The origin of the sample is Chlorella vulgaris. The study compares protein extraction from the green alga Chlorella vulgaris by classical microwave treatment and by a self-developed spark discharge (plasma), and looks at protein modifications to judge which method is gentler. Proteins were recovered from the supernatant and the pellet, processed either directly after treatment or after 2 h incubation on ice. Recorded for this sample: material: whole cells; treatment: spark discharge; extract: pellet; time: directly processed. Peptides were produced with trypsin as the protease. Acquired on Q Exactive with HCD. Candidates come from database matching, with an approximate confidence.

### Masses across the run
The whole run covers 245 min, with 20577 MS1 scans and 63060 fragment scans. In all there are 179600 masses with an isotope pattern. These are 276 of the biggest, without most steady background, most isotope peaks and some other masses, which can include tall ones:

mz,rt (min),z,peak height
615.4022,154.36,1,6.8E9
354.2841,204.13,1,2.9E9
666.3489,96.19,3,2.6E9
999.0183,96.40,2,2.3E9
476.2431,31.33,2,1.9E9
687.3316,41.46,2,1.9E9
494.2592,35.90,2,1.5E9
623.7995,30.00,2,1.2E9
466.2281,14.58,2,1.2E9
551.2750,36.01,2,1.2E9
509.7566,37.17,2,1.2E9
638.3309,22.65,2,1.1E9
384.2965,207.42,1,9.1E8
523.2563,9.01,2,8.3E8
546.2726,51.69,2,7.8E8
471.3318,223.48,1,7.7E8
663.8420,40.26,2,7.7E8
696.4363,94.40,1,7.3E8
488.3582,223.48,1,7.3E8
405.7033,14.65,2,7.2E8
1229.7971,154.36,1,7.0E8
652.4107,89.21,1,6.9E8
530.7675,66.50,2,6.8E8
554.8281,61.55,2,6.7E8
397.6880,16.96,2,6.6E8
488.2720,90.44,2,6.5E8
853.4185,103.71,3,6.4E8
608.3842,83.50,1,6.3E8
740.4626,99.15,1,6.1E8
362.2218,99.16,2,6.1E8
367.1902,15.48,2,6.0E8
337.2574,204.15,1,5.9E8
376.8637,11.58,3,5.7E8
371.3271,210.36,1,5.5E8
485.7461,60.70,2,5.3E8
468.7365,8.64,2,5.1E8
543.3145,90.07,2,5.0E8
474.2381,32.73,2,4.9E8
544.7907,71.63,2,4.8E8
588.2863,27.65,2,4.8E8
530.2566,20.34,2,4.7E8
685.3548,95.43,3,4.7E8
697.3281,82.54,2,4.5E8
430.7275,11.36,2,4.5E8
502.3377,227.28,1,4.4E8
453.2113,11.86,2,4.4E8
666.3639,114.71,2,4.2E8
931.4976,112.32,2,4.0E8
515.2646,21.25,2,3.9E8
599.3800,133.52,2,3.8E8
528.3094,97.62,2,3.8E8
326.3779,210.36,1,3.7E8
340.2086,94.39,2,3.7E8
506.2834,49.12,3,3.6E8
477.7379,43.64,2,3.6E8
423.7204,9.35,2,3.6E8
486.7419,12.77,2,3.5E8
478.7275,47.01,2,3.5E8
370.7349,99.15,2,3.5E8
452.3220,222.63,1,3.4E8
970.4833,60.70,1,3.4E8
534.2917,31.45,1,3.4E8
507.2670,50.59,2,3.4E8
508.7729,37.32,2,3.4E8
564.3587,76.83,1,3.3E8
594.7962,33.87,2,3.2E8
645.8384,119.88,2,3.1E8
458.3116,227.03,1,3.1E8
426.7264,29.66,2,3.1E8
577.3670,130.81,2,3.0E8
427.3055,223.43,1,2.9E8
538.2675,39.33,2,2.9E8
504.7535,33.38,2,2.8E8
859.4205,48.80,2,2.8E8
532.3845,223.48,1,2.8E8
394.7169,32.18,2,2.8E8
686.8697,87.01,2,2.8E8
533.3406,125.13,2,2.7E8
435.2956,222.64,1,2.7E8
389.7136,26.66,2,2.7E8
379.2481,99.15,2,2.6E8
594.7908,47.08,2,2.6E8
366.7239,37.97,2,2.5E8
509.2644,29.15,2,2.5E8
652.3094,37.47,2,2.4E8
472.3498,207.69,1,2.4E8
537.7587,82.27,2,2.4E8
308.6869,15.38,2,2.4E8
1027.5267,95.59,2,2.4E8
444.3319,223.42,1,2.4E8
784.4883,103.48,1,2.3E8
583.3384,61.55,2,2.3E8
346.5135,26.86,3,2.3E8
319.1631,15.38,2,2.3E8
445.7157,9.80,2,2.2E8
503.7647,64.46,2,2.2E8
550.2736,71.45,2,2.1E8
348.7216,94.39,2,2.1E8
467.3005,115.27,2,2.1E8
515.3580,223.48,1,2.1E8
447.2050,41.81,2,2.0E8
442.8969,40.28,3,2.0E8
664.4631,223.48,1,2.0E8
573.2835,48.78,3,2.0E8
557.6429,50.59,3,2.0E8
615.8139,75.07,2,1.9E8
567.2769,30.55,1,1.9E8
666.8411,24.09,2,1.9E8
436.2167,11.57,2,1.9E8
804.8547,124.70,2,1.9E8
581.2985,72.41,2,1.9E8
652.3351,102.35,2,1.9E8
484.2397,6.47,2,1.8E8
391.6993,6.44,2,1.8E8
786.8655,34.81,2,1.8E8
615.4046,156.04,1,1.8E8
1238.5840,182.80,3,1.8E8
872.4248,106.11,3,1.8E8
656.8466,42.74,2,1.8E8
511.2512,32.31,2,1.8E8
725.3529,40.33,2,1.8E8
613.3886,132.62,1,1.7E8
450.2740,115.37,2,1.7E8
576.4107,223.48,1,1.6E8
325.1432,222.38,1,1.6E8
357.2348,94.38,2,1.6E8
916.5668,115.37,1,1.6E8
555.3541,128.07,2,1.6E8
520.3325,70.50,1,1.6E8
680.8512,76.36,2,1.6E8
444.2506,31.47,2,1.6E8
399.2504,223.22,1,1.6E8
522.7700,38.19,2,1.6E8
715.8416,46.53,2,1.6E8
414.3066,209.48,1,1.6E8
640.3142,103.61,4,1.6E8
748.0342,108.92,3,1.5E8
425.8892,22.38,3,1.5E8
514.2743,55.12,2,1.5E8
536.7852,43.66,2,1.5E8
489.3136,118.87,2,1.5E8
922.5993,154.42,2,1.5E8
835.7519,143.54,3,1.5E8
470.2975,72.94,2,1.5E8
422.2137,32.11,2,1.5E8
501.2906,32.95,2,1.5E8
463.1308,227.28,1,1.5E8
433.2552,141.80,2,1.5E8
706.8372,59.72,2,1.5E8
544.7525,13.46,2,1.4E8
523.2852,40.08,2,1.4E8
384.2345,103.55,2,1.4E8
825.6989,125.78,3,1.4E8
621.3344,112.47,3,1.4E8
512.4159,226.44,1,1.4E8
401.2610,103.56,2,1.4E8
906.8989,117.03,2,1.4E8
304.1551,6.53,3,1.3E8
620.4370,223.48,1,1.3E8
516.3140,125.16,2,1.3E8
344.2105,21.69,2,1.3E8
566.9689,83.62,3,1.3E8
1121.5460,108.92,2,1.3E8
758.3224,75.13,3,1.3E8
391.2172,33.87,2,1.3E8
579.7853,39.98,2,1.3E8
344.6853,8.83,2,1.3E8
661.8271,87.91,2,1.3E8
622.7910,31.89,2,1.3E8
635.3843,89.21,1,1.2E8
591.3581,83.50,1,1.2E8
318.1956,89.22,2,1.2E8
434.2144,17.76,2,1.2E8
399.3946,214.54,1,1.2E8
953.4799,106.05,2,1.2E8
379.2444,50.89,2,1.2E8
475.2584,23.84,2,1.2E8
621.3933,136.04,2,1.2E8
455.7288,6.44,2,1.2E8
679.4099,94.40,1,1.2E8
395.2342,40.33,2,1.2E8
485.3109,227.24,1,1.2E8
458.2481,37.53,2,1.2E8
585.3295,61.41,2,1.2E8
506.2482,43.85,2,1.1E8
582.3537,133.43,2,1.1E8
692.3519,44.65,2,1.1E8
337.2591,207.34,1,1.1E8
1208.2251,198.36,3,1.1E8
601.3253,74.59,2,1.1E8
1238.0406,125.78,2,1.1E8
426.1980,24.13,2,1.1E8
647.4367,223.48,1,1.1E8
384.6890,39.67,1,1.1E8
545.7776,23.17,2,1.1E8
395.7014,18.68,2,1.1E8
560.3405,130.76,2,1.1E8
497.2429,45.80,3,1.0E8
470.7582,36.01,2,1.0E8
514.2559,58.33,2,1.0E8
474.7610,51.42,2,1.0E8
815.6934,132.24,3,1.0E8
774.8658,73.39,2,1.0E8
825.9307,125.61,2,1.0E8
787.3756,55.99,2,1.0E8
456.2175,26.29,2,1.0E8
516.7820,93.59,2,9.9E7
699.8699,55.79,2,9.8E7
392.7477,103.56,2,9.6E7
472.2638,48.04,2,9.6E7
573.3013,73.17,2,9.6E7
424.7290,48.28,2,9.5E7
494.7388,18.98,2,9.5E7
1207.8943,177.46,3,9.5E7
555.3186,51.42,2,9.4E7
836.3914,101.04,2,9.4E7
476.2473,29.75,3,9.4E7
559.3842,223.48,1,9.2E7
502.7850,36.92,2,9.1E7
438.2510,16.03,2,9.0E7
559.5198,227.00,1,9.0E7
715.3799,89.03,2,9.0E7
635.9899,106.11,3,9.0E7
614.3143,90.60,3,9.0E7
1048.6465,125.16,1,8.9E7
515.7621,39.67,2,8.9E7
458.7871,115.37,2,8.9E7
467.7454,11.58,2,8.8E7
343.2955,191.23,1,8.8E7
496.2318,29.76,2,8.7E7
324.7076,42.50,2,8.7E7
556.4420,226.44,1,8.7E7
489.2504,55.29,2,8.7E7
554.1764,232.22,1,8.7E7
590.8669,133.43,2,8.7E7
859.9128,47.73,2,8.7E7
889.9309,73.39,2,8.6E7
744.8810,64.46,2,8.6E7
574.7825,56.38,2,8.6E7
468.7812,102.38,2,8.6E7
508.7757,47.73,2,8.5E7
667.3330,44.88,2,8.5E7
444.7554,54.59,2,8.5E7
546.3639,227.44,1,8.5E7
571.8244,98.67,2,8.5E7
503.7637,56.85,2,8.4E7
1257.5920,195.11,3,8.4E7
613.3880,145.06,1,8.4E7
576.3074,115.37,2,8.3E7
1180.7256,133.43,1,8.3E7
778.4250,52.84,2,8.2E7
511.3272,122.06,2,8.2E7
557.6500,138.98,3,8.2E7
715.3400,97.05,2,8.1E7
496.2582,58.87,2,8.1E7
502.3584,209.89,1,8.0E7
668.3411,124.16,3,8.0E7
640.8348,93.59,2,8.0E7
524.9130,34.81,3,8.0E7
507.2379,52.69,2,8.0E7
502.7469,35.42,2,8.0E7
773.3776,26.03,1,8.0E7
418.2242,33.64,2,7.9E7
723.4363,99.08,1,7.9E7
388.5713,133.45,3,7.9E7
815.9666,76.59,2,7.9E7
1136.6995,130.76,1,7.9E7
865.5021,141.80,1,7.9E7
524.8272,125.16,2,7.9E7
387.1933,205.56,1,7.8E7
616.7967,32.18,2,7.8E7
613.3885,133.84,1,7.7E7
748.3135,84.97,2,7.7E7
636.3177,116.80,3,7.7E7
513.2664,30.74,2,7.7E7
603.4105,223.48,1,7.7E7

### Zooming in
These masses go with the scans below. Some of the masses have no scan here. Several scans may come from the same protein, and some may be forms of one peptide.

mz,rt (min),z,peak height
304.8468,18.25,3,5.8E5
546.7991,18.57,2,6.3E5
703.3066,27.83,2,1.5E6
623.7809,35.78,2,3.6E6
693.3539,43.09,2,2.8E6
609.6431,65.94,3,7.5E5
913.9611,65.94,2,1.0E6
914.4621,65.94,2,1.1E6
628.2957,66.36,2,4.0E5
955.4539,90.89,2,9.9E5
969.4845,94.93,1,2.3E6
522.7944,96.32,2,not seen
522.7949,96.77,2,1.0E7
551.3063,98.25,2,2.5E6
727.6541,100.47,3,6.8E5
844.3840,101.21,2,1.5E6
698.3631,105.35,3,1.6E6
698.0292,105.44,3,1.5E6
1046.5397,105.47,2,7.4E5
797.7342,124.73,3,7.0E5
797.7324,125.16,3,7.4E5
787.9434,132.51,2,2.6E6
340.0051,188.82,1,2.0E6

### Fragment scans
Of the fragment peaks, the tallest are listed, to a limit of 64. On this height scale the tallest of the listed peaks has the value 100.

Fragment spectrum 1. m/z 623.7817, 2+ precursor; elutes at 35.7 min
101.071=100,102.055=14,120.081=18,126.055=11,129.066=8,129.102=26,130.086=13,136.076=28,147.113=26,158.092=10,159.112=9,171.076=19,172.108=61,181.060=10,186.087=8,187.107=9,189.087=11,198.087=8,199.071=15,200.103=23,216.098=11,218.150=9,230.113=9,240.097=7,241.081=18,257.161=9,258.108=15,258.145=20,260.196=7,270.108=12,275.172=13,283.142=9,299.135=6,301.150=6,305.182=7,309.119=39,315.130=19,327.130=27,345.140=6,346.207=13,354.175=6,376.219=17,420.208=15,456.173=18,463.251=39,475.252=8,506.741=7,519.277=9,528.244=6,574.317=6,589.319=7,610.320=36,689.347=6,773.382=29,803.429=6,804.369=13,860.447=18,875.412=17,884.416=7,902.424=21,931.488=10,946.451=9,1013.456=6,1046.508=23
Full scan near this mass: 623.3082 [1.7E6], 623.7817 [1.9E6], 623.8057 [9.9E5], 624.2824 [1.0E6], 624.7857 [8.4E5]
First choice: ESQEYFSTQK
Match confidence: very high, 99%
Next best: n/a
Peak identities: immonium Q (101.07), y4 (463.25), y5 (610.32), y6 (773.38), immonium Y (136.08), b3-18 (327.13), y1 (147.11), y1-18 (129.10), y7 (902.42), y2-17 (258.15), b4-18 (456.17), immonium F (120.08), y3 (376.22), b2-18 (199.07), a1 (102.06), y1-17 (130.09), y2 (275.17), a2 (189.09), y2-18 (257.16), y7-18 (884.42), y8-18^2 (506.74), y8-17 (1013.46), b3 (345.14)

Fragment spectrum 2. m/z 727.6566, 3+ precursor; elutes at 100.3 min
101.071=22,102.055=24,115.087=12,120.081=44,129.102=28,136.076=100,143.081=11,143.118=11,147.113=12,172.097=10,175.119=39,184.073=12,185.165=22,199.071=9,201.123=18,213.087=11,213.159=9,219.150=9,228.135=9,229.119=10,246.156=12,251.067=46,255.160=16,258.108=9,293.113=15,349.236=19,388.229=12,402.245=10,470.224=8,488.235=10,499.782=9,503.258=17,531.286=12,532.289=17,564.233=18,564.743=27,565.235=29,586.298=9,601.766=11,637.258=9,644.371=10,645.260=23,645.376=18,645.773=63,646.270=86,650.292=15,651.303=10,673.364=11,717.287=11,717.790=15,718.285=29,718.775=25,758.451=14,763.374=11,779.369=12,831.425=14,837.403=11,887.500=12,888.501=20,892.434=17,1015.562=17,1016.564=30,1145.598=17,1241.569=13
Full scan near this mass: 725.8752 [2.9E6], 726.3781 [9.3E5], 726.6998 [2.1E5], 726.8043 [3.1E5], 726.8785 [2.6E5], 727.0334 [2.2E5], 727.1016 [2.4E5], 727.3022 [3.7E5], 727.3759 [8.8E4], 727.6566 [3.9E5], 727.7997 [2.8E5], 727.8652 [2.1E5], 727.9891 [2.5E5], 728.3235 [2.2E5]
First choice: ETDGIVEEASEEELM[Oxidation]DAAAR
Match confidence: high, 90%
Next best: n/a
Peak identities: y12-17^2 (646.27), y1 (175.12), a1 (102.06), y5 (503.26), y6 (650.29), y2 (246.16), y4 (388.23), y7 (763.37), b2-18 (213.09), DAA internal (258.11)

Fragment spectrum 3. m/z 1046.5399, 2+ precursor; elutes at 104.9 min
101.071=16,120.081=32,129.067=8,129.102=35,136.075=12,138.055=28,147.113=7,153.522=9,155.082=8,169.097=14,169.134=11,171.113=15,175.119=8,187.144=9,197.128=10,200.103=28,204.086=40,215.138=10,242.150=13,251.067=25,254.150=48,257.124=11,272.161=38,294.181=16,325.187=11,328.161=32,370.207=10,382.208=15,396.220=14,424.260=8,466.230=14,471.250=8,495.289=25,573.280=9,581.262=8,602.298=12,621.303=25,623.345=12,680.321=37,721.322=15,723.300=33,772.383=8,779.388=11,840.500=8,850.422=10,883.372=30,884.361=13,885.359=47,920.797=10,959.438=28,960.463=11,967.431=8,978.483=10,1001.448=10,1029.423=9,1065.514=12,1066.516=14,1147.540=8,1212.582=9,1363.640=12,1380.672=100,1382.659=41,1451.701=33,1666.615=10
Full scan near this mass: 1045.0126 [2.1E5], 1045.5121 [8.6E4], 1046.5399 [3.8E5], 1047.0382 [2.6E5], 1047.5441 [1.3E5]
First choice: VATIGAQAPAFSGAAVVDGDFK
Match confidence: very high, 99%
Next best: n/a
Peak identities: y14 (1380.67), b3-18 (254.15), b3 (272.16), y6 (680.32), y1-18 (129.10), y15 (1451.70), immonium F (120.08), GAQA internal (328.16), GAA internal (200.10), b6-18 (495.29), immonium Q (101.07), y2 (294.18), b2 (171.11), y11 13C (1066.52), y4 (466.23), IGA internal (242.15), y14-17 (1363.64), y11 (1065.51), b7-18 (623.35), y10-18 (960.46), GAQ internal (257.12), y7 (779.39), y8 (850.42), y10 (978.48), IGAQ internal (370.21), y12 (1212.58), y5 (581.26), b5-18 (424.26), y1 (147.11)

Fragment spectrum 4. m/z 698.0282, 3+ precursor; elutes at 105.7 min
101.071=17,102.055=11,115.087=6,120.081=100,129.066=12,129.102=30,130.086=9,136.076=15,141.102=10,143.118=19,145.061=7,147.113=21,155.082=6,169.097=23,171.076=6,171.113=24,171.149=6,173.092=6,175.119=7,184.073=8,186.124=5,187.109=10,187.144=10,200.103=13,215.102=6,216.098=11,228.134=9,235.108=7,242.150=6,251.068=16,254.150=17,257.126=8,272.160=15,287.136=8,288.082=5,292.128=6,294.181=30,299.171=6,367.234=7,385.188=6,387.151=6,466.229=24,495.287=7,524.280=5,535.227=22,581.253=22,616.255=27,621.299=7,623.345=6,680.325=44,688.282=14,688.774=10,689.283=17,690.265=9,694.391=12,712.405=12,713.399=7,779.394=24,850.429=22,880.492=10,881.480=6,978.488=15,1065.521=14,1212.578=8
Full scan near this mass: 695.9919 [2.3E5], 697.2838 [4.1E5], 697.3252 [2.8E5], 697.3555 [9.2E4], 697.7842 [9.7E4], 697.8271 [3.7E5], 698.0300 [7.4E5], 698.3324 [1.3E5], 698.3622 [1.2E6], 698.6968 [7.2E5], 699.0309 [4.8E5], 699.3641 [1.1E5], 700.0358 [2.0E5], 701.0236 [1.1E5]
The same neutral mass as scan 3, in a different charge state. The peaks in common include that scan's y2, y4, y5, y6, y7, y8, y10 and y11.
First choice: VATIGAQAPAFSGAAVVDGDFK
Match confidence: very high, 99%
Next best: n/a
Peak identities: immonium F (120.08), y6 (680.33), y2 (294.18), y1-18 (129.10), y7 (779.39), y4 (466.23), b2 (171.11), AP internal (169.10), y8 (850.43), y5 (581.25), y1 (147.11), a2 (143.12), b3-18 (254.15), immonium Q (101.07), b3 (272.16), y10 (978.49), y11 (1065.52), AQ internal (200.10), b8 (712.41), b8-18 (694.39), GA internal (129.07), SGA internal (216.10), VD-28 internal (187.11), b10 (880.49), AP-28 internal (141.10), y1-17 (130.09), SGAA internal (287.14), GAQ internal (257.13), b4-18 (367.23), b6-18 (495.29), SG internal (145.06), FS internal (235.11), AT-18 internal (155.08), b7-18 (623.35), VDGD internal (387.15), GAAV internal (299.17), VD internal (215.10), FSG internal (292.13), AT internal (173.09), IGA internal (242.15), DGD internal (288.08)

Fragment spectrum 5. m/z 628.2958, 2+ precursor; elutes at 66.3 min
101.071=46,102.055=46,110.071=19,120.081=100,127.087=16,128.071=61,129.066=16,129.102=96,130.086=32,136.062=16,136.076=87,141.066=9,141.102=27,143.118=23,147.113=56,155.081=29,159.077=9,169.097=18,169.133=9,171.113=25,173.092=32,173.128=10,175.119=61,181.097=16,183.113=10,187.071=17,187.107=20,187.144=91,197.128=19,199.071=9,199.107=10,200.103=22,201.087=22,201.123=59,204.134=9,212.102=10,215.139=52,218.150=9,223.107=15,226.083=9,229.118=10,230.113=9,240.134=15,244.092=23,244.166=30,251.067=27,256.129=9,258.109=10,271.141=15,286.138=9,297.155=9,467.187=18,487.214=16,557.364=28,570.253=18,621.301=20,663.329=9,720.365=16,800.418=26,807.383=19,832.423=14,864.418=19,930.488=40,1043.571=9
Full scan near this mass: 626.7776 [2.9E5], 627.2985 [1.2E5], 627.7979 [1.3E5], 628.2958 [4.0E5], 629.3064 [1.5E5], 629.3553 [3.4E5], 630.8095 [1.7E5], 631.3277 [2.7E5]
First choice: ENFGSVM[Oxidation]DAIR isolated at M+1
Match confidence: moderate, 70%
Next best: n/a
Peak identities: immonium F (120.08), y1 (175.12), a1 (102.06), y8-64 (800.42), b2 (244.09), y5 (621.30), y8 (864.42), y6 (720.37), b2-18 (226.08)

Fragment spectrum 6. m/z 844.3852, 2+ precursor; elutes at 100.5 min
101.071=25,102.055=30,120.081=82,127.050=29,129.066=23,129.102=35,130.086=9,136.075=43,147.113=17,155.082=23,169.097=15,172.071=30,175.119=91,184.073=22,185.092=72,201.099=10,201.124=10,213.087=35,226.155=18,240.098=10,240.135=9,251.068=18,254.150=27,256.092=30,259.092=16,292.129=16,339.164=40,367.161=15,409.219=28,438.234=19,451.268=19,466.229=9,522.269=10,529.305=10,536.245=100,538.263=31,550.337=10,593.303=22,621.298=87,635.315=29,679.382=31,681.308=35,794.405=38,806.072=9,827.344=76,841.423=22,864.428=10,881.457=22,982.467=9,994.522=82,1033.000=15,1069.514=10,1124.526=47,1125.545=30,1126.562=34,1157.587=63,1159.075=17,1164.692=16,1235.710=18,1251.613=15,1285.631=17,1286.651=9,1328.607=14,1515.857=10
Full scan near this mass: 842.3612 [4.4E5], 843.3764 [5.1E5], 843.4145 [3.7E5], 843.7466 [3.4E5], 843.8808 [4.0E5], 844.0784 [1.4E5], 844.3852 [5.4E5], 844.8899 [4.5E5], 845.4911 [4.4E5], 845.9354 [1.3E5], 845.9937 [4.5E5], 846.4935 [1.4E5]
First choice: GSEEQYSLDEVLYR
Match confidence: high, 90%
Next best: n/a
Peak identities: y1 (175.12), y8 (994.52), y9 (1157.59), immonium Y (136.08), y6 (794.41), y5 (679.38), immonium E (102.06), b3-18 (256.09), b2-18 (127.05), immonium Q (101.07), y3 (451.27), y10 (1285.63), y4 (550.34)

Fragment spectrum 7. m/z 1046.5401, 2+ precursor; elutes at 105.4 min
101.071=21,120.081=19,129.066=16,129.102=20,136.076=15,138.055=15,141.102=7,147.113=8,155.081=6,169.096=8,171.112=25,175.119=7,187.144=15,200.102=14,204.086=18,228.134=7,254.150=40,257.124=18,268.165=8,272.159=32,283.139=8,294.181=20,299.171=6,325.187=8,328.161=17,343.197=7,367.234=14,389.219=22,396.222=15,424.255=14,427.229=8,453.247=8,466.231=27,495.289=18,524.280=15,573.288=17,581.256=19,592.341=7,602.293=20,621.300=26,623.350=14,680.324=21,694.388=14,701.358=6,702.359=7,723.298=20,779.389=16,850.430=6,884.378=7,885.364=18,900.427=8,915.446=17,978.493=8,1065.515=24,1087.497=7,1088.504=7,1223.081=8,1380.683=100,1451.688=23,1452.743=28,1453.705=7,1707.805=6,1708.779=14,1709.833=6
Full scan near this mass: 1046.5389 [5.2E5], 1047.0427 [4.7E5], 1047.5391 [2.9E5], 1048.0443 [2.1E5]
The same precursor as scan 3. The peaks in common include that scan's y5, y6, y7, y8, y10, y11, y14 and y15.
First choice: VATIGAQAPAFSGAAVVDGDFK
Match confidence: very high, 99%
Next best: n/a
Peak identities: y14 (1380.68), b3-18 (254.15), b3 (272.16), y4 (466.23), b2 (171.11), y11 (1065.52), y15 (1451.69), y6 (680.32), immonium Q (101.07), y1-18 (129.10), y2 (294.18), immonium F (120.08), y5 (581.26), GAQ internal (257.12), b6-18 (495.29), GAQA internal (328.16), y7 (779.39), GA internal (129.07), b8-18 (694.39), b5-18 (424.26), b4-18 (367.23), AQ internal (200.10), b7-18 (623.35), y1 (147.11), AP internal (169.10), y10 (978.49), AP-28 internal (141.10), ATIG internal (343.20), y18 (1707.81), GAAV internal (299.17), y8 (850.43)

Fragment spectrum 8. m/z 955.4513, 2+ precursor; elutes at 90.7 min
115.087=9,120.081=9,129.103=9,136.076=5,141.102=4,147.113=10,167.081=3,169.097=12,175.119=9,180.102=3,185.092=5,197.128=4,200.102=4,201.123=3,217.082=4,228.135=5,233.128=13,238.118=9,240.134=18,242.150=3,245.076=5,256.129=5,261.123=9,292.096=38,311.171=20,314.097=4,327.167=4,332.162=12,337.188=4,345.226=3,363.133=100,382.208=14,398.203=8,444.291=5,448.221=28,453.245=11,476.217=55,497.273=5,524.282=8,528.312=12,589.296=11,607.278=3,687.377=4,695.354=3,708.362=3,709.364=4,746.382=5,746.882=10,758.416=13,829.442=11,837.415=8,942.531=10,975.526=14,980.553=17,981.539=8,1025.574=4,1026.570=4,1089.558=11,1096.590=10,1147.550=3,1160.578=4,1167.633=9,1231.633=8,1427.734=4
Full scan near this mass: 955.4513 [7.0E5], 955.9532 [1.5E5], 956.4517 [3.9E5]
First choice: DESSPYAAM[Oxidation]LAAQDVAVR
Match confidence: high, 90%
Next best: n/a
Peak identities: y7 (758.42), y8 (829.44), y10 (1089.56), y9 (942.53), y1 (175.12), y12 (1231.63), b2 (245.08), immonium Y (136.08), y14^2 (746.38), y4 (444.29), b3-18 (314.10), y10-64 13C (1026.57), y6 (687.38), y10-64 (1025.57), a2 (217.08), y3 (345.23)

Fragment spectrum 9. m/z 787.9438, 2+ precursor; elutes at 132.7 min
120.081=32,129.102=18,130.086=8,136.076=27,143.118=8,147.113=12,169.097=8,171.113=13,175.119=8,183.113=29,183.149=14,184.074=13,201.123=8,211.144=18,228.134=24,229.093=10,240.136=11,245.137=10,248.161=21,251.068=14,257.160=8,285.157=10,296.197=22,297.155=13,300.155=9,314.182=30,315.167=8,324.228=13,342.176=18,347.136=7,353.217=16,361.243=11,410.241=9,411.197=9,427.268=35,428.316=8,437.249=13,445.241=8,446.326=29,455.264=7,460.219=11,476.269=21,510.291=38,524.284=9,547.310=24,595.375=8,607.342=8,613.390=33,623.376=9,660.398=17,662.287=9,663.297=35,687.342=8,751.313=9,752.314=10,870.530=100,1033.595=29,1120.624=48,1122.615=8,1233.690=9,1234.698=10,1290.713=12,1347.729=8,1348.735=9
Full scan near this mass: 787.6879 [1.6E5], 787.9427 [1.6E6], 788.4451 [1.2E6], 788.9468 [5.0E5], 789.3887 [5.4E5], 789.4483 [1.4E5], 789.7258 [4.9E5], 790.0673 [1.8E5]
First choice: GGLGGLSYPLLADITK
Match confidence: very high, 99%
Next best: n/a
Peak identities: y8 (870.53), y10 (1120.62), PLLAD internal (510.29), a6 (427.27), a5 (314.18), y9 (1033.60), LS-18 internal (183.11), immonium Y (136.08), y5 (547.31), b3 (228.13), y4 (476.27), y2 (248.16), PL internal (211.14), b5 (342.18), y1-18 (129.10), y6 (660.40), PL-28 internal (183.15), PLL internal (324.23), b6-18 (437.25), GL internal (171.11), y1 (147.11), y12 (1290.71), y3 (361.24), b4 (285.16), y11 13C (1234.70), LAD internal (300.16), y11 (1233.69), PLLADI internal (623.38), y13 13C (1348.74), b7-18 (524.28), b8-18 (687.34), GL-28 internal (143.12), GGLS internal (315.17), y13 (1347.73), y1-17 (130.09), LS internal (201.12), a4 (257.16), b6 (455.26)

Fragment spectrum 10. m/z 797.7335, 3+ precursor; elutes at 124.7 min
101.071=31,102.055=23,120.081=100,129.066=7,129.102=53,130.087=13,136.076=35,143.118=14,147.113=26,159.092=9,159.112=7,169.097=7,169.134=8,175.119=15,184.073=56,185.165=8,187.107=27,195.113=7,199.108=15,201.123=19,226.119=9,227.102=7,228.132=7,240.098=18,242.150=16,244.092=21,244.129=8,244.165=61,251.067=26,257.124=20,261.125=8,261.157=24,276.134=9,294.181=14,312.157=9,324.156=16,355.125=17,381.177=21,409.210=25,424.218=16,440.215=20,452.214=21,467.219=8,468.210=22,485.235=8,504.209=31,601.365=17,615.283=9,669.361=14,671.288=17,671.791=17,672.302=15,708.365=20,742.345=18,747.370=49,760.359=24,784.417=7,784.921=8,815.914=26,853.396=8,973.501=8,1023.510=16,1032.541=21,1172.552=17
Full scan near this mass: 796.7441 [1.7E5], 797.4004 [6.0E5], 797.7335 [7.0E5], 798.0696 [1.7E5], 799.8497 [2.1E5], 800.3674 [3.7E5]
First choice: QQDIFQPPEGAFGGGLM[Oxidation]GGLLNK isolated at M+1
Match confidence: high, 90%
Next best: n/a
Peak identities: immonium F (120.08), y4^2 (244.17), y1-18 (129.10), a1 (101.07), y17^2 (815.91), y1 (147.11), y2 (261.16), b6 (760.36), immonium E (102.06), b4-17 (468.21), y11 (1032.54), PPEG internal (381.18), QPPE internal (452.21), b2 (257.12), b2-17 (240.10), b6-18 (742.35), b3-17 (355.13), y6 (601.37), PPE internal (324.16), y1-17 (130.09), b5-17 (615.28), GAF internal (276.13), b4 (485.24), b4-18 (467.22), y2-17 (244.13), GGL internal (228.13)

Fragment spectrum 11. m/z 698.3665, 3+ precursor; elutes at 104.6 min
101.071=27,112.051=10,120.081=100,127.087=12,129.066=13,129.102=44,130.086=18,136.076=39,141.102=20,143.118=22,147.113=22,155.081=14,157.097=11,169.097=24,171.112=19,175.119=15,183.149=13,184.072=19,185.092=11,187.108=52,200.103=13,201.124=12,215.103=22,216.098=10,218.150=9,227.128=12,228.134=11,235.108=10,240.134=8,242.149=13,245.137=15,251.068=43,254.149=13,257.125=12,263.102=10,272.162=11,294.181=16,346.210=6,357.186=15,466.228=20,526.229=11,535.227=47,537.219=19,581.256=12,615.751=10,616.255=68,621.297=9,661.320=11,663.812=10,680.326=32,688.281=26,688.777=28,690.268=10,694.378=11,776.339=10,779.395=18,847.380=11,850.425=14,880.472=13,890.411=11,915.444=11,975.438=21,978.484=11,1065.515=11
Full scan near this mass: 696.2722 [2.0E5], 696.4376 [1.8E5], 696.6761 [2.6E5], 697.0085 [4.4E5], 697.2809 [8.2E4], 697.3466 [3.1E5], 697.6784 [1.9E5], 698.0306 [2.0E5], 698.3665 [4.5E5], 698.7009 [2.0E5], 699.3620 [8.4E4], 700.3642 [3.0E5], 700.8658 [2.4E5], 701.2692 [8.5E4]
First choice: VATIGAQAPAFSGAAVVDGDFK isolated at M+1
Match confidence: very high, 99%
Next best: n/a
Peak identities: immonium F (120.08), y1-18 (129.10), y6 (680.33), immonium Q (101.07), a2 (143.12), y1 (147.11), y4 (466.23), b2 (171.11), y7 (779.40), y1-17 (130.09), y2 (294.18), y8 (850.43), b3-18 (254.15), b10 (880.47), GAA internal (200.10), IGA internal (242.15), GAQ internal (257.13), y5 (581.26), b3 (272.16), b8-18 (694.38), y10 (978.48), y11 (1065.52), SGA internal (216.10), APA internal (240.13)

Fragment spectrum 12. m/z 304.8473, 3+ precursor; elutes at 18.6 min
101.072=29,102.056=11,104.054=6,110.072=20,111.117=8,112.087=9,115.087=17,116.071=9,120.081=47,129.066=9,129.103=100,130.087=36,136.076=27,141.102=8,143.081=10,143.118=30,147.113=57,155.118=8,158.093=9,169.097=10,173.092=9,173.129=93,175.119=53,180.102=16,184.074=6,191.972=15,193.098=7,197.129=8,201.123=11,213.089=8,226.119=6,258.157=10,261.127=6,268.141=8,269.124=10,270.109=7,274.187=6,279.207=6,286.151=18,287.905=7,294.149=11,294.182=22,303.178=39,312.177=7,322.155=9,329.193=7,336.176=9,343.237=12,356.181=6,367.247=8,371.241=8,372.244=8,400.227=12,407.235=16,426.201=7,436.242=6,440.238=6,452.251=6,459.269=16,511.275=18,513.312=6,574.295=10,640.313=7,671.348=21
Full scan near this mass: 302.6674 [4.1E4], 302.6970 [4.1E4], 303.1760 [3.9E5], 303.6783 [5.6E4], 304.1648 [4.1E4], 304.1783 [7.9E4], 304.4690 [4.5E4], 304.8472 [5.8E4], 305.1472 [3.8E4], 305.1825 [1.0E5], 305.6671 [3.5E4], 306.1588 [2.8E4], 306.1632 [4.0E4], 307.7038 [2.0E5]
First choice: ATRAPATPK
Match confidence: very low, 10%
Next best: QALSLQPR - very low, 10%; QALSLPQR - very low, 10%
Peak identities (best match): y1-18 (129.10), y1 (147.11), y1-17 (130.09), b4 (400.23), b2 (173.09), immonium R-17 (112.09), b3 (329.19)

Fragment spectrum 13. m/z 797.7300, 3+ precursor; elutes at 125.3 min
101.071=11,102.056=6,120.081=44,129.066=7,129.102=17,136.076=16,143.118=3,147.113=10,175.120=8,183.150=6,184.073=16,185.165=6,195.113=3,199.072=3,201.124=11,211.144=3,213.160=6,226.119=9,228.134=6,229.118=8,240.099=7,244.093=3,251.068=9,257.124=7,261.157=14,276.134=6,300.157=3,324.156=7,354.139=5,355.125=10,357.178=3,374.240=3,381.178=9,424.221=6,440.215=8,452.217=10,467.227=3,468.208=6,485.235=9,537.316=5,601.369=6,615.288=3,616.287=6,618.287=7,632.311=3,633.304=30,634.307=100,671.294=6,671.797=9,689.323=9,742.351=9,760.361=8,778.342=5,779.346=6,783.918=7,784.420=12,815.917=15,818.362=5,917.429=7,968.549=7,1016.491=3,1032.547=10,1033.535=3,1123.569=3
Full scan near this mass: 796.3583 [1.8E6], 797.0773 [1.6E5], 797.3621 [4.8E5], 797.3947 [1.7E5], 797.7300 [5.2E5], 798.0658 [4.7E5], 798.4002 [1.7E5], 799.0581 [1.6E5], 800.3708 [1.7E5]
First choice: QQDIFQPPEGAFGGGLM[Oxidation]GGLLNK isolated at M+1
Match confidence: high, 90%
Next best: n/a
Peak identities: immonium F (120.08), y1-18 (129.10), y17^2 (815.92), y2 (261.16), y17-64^2 13C (784.42), a1 (101.07), QPPE internal (452.22), b3-17 (355.13), y11 (1032.55), y1 (147.11), b6-18 (742.35), PPEG internal (381.18), b4 (485.24), b6 (760.36), b2-17 (240.10), PPE internal (324.16), y17-64^2 (783.92), y11-64 (968.55), b2 (257.12), y6 (601.37), GGL internal (228.13), b4-17 (468.21), immonium E (102.06), GAF internal (276.13), b3-18 (354.14), b4-18 (467.23), QDI internal (357.18), b5 (632.31), y3 (374.24)

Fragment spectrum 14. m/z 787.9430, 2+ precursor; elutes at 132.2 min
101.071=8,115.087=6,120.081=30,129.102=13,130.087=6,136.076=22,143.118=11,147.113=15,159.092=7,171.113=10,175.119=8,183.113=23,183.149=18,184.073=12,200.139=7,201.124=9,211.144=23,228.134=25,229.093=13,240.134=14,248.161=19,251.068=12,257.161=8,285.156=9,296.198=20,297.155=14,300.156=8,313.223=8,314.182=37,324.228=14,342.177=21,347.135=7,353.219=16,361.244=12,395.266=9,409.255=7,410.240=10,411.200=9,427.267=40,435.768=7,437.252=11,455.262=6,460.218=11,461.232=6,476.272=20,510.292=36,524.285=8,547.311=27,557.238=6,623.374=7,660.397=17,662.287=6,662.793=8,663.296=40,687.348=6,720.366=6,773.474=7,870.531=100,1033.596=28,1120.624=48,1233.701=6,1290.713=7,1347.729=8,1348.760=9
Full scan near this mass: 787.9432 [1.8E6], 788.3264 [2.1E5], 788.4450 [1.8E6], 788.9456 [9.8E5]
Same precursor as scan 9. Shared peaks include scan 9's y3, y4, y5, y6, y8, y9, y10 and y11.
First choice: GGLGGLSYPLLADITK
Match confidence: very high, 99%
Next best: n/a
Peak identities: y8 (870.53), y10 (1120.62), a6 (427.27), a5 (314.18), PLLAD internal (510.29), y9 (1033.60), y5 (547.31), b3 (228.13), PL internal (211.14), LS-18 internal (183.11), immonium Y (136.08), b5 (342.18), y4 (476.27), y2 (248.16), PL-28 internal (183.15), y6 (660.40), y1 (147.11), PLL internal (324.23), y1-18 (129.10), y3 (361.24), b6-18 (437.25), GL-28 internal (143.12), GL internal (171.11), b4 (285.16), PLLA internal (395.27), LS internal (201.12), b7-18 (524.29), LAD internal (300.16), a4 (257.16), a3 (200.14), PLLADI internal (623.37), y8^2 (435.77), y7 (773.47), b6 (455.26), b8-18 (687.35), y11 (1233.70), y1-17 (130.09)

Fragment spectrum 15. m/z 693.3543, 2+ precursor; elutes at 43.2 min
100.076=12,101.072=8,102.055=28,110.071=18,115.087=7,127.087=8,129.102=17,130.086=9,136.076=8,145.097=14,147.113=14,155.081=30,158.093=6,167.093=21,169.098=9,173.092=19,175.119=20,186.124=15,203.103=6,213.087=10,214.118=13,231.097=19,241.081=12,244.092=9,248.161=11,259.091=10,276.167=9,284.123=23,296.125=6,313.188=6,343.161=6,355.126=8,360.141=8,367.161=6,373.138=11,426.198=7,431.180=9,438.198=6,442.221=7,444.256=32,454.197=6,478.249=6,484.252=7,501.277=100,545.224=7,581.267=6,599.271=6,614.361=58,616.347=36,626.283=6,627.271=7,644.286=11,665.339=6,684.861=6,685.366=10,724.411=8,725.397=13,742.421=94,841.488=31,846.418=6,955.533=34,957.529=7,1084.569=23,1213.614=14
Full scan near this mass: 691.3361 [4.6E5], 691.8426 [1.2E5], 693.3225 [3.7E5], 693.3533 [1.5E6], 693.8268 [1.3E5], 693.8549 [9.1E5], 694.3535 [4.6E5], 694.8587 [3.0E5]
First choice: ATEENVQLGPATR
Match confidence: very high, 99%
Next best: n/a
Peak identities: y5 (501.28), y7 (742.42), y6 (614.36), y9 (955.53), y4 (444.26), y8 (841.49), b2-18 (155.08), immonium E (102.06), y10 (1084.57), b3-18 (284.12), y1 (175.12), b2 (173.09), TE internal (231.10), NV-28 internal (186.12), a2 (145.10), y11 (1213.61), NV internal (214.12), y7-17 (725.40), EE-18 internal (241.08), EEN internal (373.14), b6 (644.29), TE-18 internal (213.09), EE internal (259.09), EN internal (244.09), b4 (431.18), PA internal (169.10), y2 (276.17), y7-18 (724.41), EEN-18 internal (355.13), immonium Q (101.07), TEE internal (360.14), y5-17 (484.25), b5 (545.22), b6-18 (626.28), y1-17 (158.09), TE-28 internal (203.10), ENV internal (343.16)

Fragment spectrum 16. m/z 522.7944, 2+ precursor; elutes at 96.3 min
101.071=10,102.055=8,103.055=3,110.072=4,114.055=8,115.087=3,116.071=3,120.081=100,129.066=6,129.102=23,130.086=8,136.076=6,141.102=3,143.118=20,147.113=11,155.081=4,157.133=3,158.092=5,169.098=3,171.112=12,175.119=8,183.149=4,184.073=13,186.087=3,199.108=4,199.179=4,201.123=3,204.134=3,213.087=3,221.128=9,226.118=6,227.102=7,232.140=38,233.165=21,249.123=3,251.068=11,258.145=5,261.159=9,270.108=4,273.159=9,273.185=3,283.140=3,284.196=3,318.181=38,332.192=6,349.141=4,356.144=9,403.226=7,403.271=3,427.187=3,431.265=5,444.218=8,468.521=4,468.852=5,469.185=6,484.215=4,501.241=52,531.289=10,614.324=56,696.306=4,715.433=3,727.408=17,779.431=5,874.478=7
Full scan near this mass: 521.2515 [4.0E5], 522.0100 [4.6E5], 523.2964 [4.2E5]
First choice: GLFIIGPDGR
Match confidence: very high, 99%
Next best: n/a
Peak identities: immonium F (120.08), y6 (614.32), y5 (501.24), y2 (232.14), b3 (318.18), LF-28 internal (233.17), a2 (143.12), y7 (727.41), b2 (171.11), LF internal (261.16), y4 (444.22), y1 (175.12), y8 (874.48), b4 (431.27), y1-17 (158.09), GP internal (155.08), y5-17 (484.22), GPD internal (270.11), IIG internal (284.20), a4 (403.27), PD internal (213.09)

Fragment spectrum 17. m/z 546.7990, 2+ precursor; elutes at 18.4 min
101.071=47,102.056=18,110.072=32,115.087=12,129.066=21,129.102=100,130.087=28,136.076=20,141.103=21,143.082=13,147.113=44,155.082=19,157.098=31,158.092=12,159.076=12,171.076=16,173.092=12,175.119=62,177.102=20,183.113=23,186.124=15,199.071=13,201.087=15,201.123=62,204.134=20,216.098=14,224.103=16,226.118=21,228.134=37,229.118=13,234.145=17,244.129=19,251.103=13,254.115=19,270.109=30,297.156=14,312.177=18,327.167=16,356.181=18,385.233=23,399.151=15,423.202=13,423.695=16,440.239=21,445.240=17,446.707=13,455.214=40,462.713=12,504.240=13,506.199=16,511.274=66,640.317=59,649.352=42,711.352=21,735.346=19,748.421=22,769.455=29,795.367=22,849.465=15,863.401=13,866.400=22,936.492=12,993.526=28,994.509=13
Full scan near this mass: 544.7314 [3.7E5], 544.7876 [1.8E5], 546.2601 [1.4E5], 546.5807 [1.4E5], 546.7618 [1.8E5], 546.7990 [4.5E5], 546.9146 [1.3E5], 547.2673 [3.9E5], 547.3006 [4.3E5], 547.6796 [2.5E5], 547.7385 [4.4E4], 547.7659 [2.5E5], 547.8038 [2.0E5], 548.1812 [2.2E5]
First choice: VGSTVTNTVSK
Match confidence: very high, 99%
Next best: n/a
Peak identities: a2 (129.10), y1 (147.11), y6 (649.35), b2 (157.10), y10 (993.53), y1-17 (130.09), y7 (748.42), b3-18 (226.12), b3 (244.13), y2 (234.15), b4-18 (327.17), y8 (849.47), y9 (936.49)

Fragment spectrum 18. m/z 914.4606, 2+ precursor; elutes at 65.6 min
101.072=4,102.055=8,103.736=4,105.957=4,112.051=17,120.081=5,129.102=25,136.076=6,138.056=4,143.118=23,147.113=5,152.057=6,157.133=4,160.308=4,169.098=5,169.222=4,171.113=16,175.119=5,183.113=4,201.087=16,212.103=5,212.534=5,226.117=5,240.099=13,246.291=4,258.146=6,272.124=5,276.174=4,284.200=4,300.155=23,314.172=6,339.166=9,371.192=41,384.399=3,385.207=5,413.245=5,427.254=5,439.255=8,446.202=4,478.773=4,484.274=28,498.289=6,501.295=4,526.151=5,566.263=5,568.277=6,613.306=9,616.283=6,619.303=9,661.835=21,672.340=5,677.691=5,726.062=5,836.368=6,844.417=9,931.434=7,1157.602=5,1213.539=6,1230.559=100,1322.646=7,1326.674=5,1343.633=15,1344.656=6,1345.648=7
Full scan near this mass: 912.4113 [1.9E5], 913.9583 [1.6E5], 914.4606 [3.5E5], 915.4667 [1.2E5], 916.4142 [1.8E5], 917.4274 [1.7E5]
First choice: AVEALLPSDSPQSQEQK isolated at M+1
Match confidence: very high, 99%
Next best: n/a
Peak identities: y11 (1230.56), b4 (371.19), b5 (484.27), y1-18 (129.10), b3 (300.16), a2 (143.12), b2 (171.11), EA internal (201.09), y12 (1343.63), y7 (844.42), y5 (619.30), immonium E (102.06), y8 (931.43), y2-17 (258.15), y11-17 (1213.54), EAL internal (314.17), y1 (147.11), EALL internal (427.25), PQ internal (226.12), immonium Q (101.07)

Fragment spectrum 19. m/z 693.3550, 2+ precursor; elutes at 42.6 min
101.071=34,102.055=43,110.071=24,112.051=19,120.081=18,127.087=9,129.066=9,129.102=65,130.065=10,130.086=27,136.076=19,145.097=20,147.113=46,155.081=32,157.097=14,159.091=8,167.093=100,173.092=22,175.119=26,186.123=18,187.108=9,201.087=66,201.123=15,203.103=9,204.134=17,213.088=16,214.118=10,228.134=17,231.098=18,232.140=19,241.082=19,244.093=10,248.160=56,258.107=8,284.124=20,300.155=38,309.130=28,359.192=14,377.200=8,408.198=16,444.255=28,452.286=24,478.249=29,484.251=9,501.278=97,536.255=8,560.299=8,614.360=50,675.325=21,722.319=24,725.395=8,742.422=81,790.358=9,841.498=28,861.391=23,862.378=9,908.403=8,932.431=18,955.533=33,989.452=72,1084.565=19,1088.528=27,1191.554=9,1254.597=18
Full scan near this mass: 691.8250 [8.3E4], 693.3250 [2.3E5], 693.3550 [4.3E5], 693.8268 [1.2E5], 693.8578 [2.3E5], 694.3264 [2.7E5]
Same precursor as scan 15. Recurring here: scan 15's y1, y4, y5, y6, y7, y8, y9 and y10.
First choice: ATEENVQLGPATR
Match confidence: very high, 99%
Next best: n/a
Peak identities: y5 (501.28), y7 (742.42), y6 (614.36), immonium E (102.06), immonium Q (101.07), y9 (955.53), b2-18 (155.08), y8 (841.50), y4 (444.26), y1 (175.12), b2 (173.09), b3-18 (284.12), a2 (145.10), y10 (1084.57), y5-17 (484.25), y7-17 (725.40)

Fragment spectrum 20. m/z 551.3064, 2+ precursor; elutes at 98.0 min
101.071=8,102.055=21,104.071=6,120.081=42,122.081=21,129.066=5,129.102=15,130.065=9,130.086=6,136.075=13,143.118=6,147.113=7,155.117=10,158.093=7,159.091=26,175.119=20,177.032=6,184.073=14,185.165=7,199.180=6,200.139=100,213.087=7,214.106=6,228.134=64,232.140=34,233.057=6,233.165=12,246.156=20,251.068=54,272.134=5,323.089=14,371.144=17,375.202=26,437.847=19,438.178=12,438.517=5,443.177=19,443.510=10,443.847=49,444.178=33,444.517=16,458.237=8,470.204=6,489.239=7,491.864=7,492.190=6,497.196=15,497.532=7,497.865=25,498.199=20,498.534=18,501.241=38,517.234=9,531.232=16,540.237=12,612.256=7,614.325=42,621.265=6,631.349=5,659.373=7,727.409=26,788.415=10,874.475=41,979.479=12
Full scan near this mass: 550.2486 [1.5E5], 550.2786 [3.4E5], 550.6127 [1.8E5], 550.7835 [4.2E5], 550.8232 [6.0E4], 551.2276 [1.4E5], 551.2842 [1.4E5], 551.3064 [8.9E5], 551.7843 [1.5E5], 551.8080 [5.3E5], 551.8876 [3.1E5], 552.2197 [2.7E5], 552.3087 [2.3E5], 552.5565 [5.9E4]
Relative to scan 16, the neutral mass is about 57.02 Da heavier. The peaks in common include that scan's y1, y2, y5, y6, y7 and y8. Shifted by that mass: scan 16's b2 to 228.13, b3 to 375.20.
First choice: [Carbamidomethyl]-GLFIIGPDGR
Match confidence: moderate, 70%
Next best: n/a
Peak identities: a2 (200.14), b2 (228.13), y6 (614.33), immonium F (120.08), y8 (874.48), y5 (501.24), y2 (232.14), y7 (727.41), b3 (375.20), y1 (175.12), y1-17 (158.09)

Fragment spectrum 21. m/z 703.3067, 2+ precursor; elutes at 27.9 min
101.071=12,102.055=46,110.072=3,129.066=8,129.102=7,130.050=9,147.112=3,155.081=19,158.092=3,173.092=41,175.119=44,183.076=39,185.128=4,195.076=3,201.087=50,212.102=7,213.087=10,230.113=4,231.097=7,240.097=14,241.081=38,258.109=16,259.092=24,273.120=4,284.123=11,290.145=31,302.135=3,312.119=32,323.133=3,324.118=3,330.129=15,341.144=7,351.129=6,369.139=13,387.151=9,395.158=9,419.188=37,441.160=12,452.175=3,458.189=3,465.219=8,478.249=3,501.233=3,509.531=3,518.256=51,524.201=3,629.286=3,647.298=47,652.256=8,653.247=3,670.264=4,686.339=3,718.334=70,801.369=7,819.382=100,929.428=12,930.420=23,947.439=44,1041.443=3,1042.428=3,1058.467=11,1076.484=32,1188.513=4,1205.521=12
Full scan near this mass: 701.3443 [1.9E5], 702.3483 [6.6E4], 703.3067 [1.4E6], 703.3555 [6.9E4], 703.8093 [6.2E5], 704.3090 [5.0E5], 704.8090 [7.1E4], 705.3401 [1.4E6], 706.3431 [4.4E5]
First choice: EAEEQTAEVEDR
Match confidence: very high, 99%
Next best: n/a
Peak identities: y7 (819.38), y6 (718.33), y4 (518.26), b2 (201.09), y5 (647.30), a1 (102.06), y1 (175.12), y8 (947.44), a2 (173.09), b2-18 (183.08), EE-18 internal (241.08), y3 (419.19), y9 (1076.48), b3-18 (312.12), y2 (290.15), EE internal (259.09), y8-17 (930.42), EQ internal (258.11), b3 (330.13), EQ-18 internal (240.10), EEQ-18 internal (369.14), b4-18 (441.16), y10 (1205.52), y8-18 (929.43), immonium Q (101.07), y9-18 (1058.47), EEQ internal (387.15), y8-18^2 (465.22), EE-28 internal (231.10), y7-18 (801.37), QT-18 internal (212.10), QT internal (230.11), b6-18 (670.26), y2-17 (273.12), y5-18 (629.29), AEEQ internal (458.19), y1-17 (158.09), a3 (302.14), y4-17 (501.23)

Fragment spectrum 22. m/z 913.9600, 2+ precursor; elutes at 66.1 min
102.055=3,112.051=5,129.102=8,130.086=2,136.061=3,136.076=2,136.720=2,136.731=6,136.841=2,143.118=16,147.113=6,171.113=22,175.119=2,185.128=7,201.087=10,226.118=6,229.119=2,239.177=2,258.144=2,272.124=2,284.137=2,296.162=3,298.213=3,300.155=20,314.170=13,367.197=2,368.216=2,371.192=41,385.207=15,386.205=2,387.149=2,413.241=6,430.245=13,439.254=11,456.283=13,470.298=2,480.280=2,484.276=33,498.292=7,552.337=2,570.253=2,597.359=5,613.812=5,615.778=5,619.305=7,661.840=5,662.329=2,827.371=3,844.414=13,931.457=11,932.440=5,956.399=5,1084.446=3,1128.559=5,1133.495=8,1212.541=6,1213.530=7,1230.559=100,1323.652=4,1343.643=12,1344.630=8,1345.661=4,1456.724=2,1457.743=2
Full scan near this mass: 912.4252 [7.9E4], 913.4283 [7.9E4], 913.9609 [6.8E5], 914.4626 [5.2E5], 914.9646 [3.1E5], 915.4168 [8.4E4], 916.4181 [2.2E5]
First choice: AVEALLPSDSPQSQEQK
Match confidence: very high, 99%
Next best: n/a
Peak identities: y11 (1230.56), b4 (371.19), b5 (484.28), b2 (171.11), b3 (300.16), a2 (143.12), y7 (844.41), EAL internal (314.17), a5 (456.28), y12 (1343.64), EA internal (201.09), y1-18 (129.10), y5 (619.31), y11-17 (1213.53), AL internal (185.13), PQ internal (226.12), y11-18 (1212.54), VEAL internal (413.24), y1 (147.11), b6 (597.36), y11^2 (615.78), ALL internal (298.21), immonium E (102.06), EAL-18 internal (296.16), y3-18 (386.21), y2-17 (258.14), PQSQE internal (570.25), VE internal (229.12), PSDS internal (387.15), y13 (1456.72), y1-17 (130.09)

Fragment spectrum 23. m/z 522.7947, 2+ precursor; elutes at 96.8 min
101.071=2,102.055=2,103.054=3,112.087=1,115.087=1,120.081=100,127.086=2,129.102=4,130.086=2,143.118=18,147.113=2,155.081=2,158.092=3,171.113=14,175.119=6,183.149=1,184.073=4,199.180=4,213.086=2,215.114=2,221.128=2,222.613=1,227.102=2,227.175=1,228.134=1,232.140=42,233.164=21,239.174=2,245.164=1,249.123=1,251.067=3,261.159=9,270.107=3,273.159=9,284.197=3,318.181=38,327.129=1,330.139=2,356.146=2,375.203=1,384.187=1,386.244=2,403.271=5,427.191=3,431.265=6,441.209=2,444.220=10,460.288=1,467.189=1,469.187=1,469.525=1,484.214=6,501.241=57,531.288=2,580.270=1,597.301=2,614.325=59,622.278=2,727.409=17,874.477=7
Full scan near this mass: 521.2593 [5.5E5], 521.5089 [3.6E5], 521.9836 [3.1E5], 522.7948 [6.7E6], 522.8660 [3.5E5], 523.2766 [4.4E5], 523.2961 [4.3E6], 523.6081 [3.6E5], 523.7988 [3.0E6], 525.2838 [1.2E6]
Same precursor as scan 16. The peaks in common include that scan's b4, y1, y2, y4, y5, y6, y7 and y8.
First choice: GLFIIGPDGR
Match confidence: very high, 99%
Next best: n/a
Peak identities: immonium F (120.08), y6 (614.33), y5 (501.24), y2 (232.14), b3 (318.18), LF-28 internal (233.16), a2 (143.12), y7 (727.41), b2 (171.11), y4 (444.22), LF internal (261.16), y8 (874.48), y5-17 (484.21), b4 (431.27), y1 (175.12), a4 (403.27), II-28 internal (199.18), GPD internal (270.11), y1-17 (158.09), IIG internal (284.20), y4-17 (427.19), y6-17 (597.30), GP-28 internal (127.09), y2-17 (215.11), GP internal (155.08), y3-17 (330.14), PD internal (213.09), immonium R-17 (112.09), II internal (227.18), GPDG internal (327.13)

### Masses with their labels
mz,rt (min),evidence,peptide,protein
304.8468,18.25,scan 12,ATRAPATPK (only a guess),-
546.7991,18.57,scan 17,VGSTVTNTVSK,Uncharacterized protein (A0A9D4TVC2)
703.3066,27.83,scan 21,EAEEQTAEVEDR,Uncharacterized protein (A0A9D4TVC2)
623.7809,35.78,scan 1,ESQEYFSTQK,Peroxiredoxin (A0A9D4YVN6)
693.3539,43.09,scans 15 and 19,ATEENVQLGPATR,40S ribosomal protein S14 (A0A9D4TGK6)
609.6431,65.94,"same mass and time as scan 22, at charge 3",AVEALLPSDSPQSQEQK,Uncharacterized protein (A0A9D4TVC2)
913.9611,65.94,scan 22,AVEALLPSDSPQSQEQK,Uncharacterized protein (A0A9D4TVC2)
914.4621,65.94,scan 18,AVEALLPSDSPQSQEQK isolated at M+1,Uncharacterized protein (A0A9D4TVC2)
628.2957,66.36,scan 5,ENFGSVM[Oxidation]DAIR isolated at M+1 (uncertain),"threonine synthase (A0A9D4TIP0), if the peptide is right"
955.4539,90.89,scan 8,DESSPYAAM[Oxidation]LAAQDVAVR,40S ribosomal protein S14 (A0A9D4TGK6)
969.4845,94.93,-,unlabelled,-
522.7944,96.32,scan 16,GLFIIGPDGR,Peroxiredoxin (A0A9D4YVN6)
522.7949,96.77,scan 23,GLFIIGPDGR,Peroxiredoxin (A0A9D4YVN6)
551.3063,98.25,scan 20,[Carbamidomethyl]-GLFIIGPDGR (uncertain),"Peroxiredoxin (A0A9D4YVN6), if the peptide is right"
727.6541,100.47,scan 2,ETDGIVEEASEEELM[Oxidation]DAAAR,threonine synthase (A0A9D4TIP0)
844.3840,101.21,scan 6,GSEEQYSLDEVLYR,threonine synthase (A0A9D4TIP0)
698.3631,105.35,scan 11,VATIGAQAPAFSGAAVVDGDFK isolated at M+1,Peroxiredoxin (A0A9D4YVN6)
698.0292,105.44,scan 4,VATIGAQAPAFSGAAVVDGDFK,Peroxiredoxin (A0A9D4YVN6)
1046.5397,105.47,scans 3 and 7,VATIGAQAPAFSGAAVVDGDFK,Peroxiredoxin (A0A9D4YVN6)
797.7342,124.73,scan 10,QQDIFQPPEGAFGGGLM[Oxidation]GGLLNK isolated at M+1,Uncharacterized protein (A0A9D4TVC2)
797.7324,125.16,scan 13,QQDIFQPPEGAFGGGLM[Oxidation]GGLLNK isolated at M+1,Uncharacterized protein (A0A9D4TVC2)
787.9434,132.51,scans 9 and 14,GGLGGLSYPLLADITK,Peroxiredoxin (A0A9D4YVN6)
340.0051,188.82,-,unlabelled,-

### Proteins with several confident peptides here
- Scans 1, 3, 4, 7, 9, 11, 14, 16 and 23: 4 peptides of Peroxiredoxin (D9Q98_007328, A0A9D4YVN6). These scans cover residues 2-23, 91-106, 128-137 and 189-198 of its 198 residues. Scan 20 may belong here too.
- Scans 2 and 6: 2 peptides of threonine synthase (D9Q98_008809, A0A9D4TIP0). These scans cover residues 83-96 and 406-425 of its 514 residues. Scan 5 may belong here too.
- Scans 8, 15 and 19: 2 peptides of 40S ribosomal protein S14 (D9Q98_008351, A0A9D4TGK6). These scans cover residues 26-38 and 83-100 of its 167 residues.
- Scans 10, 13, 17, 18, 21 and 22: 4 peptides of Uncharacterized protein (D9Q98_001954, A0A9D4TVC2). These scans cover residues 74-101, 117-139 and 158-169 of its 280 residues.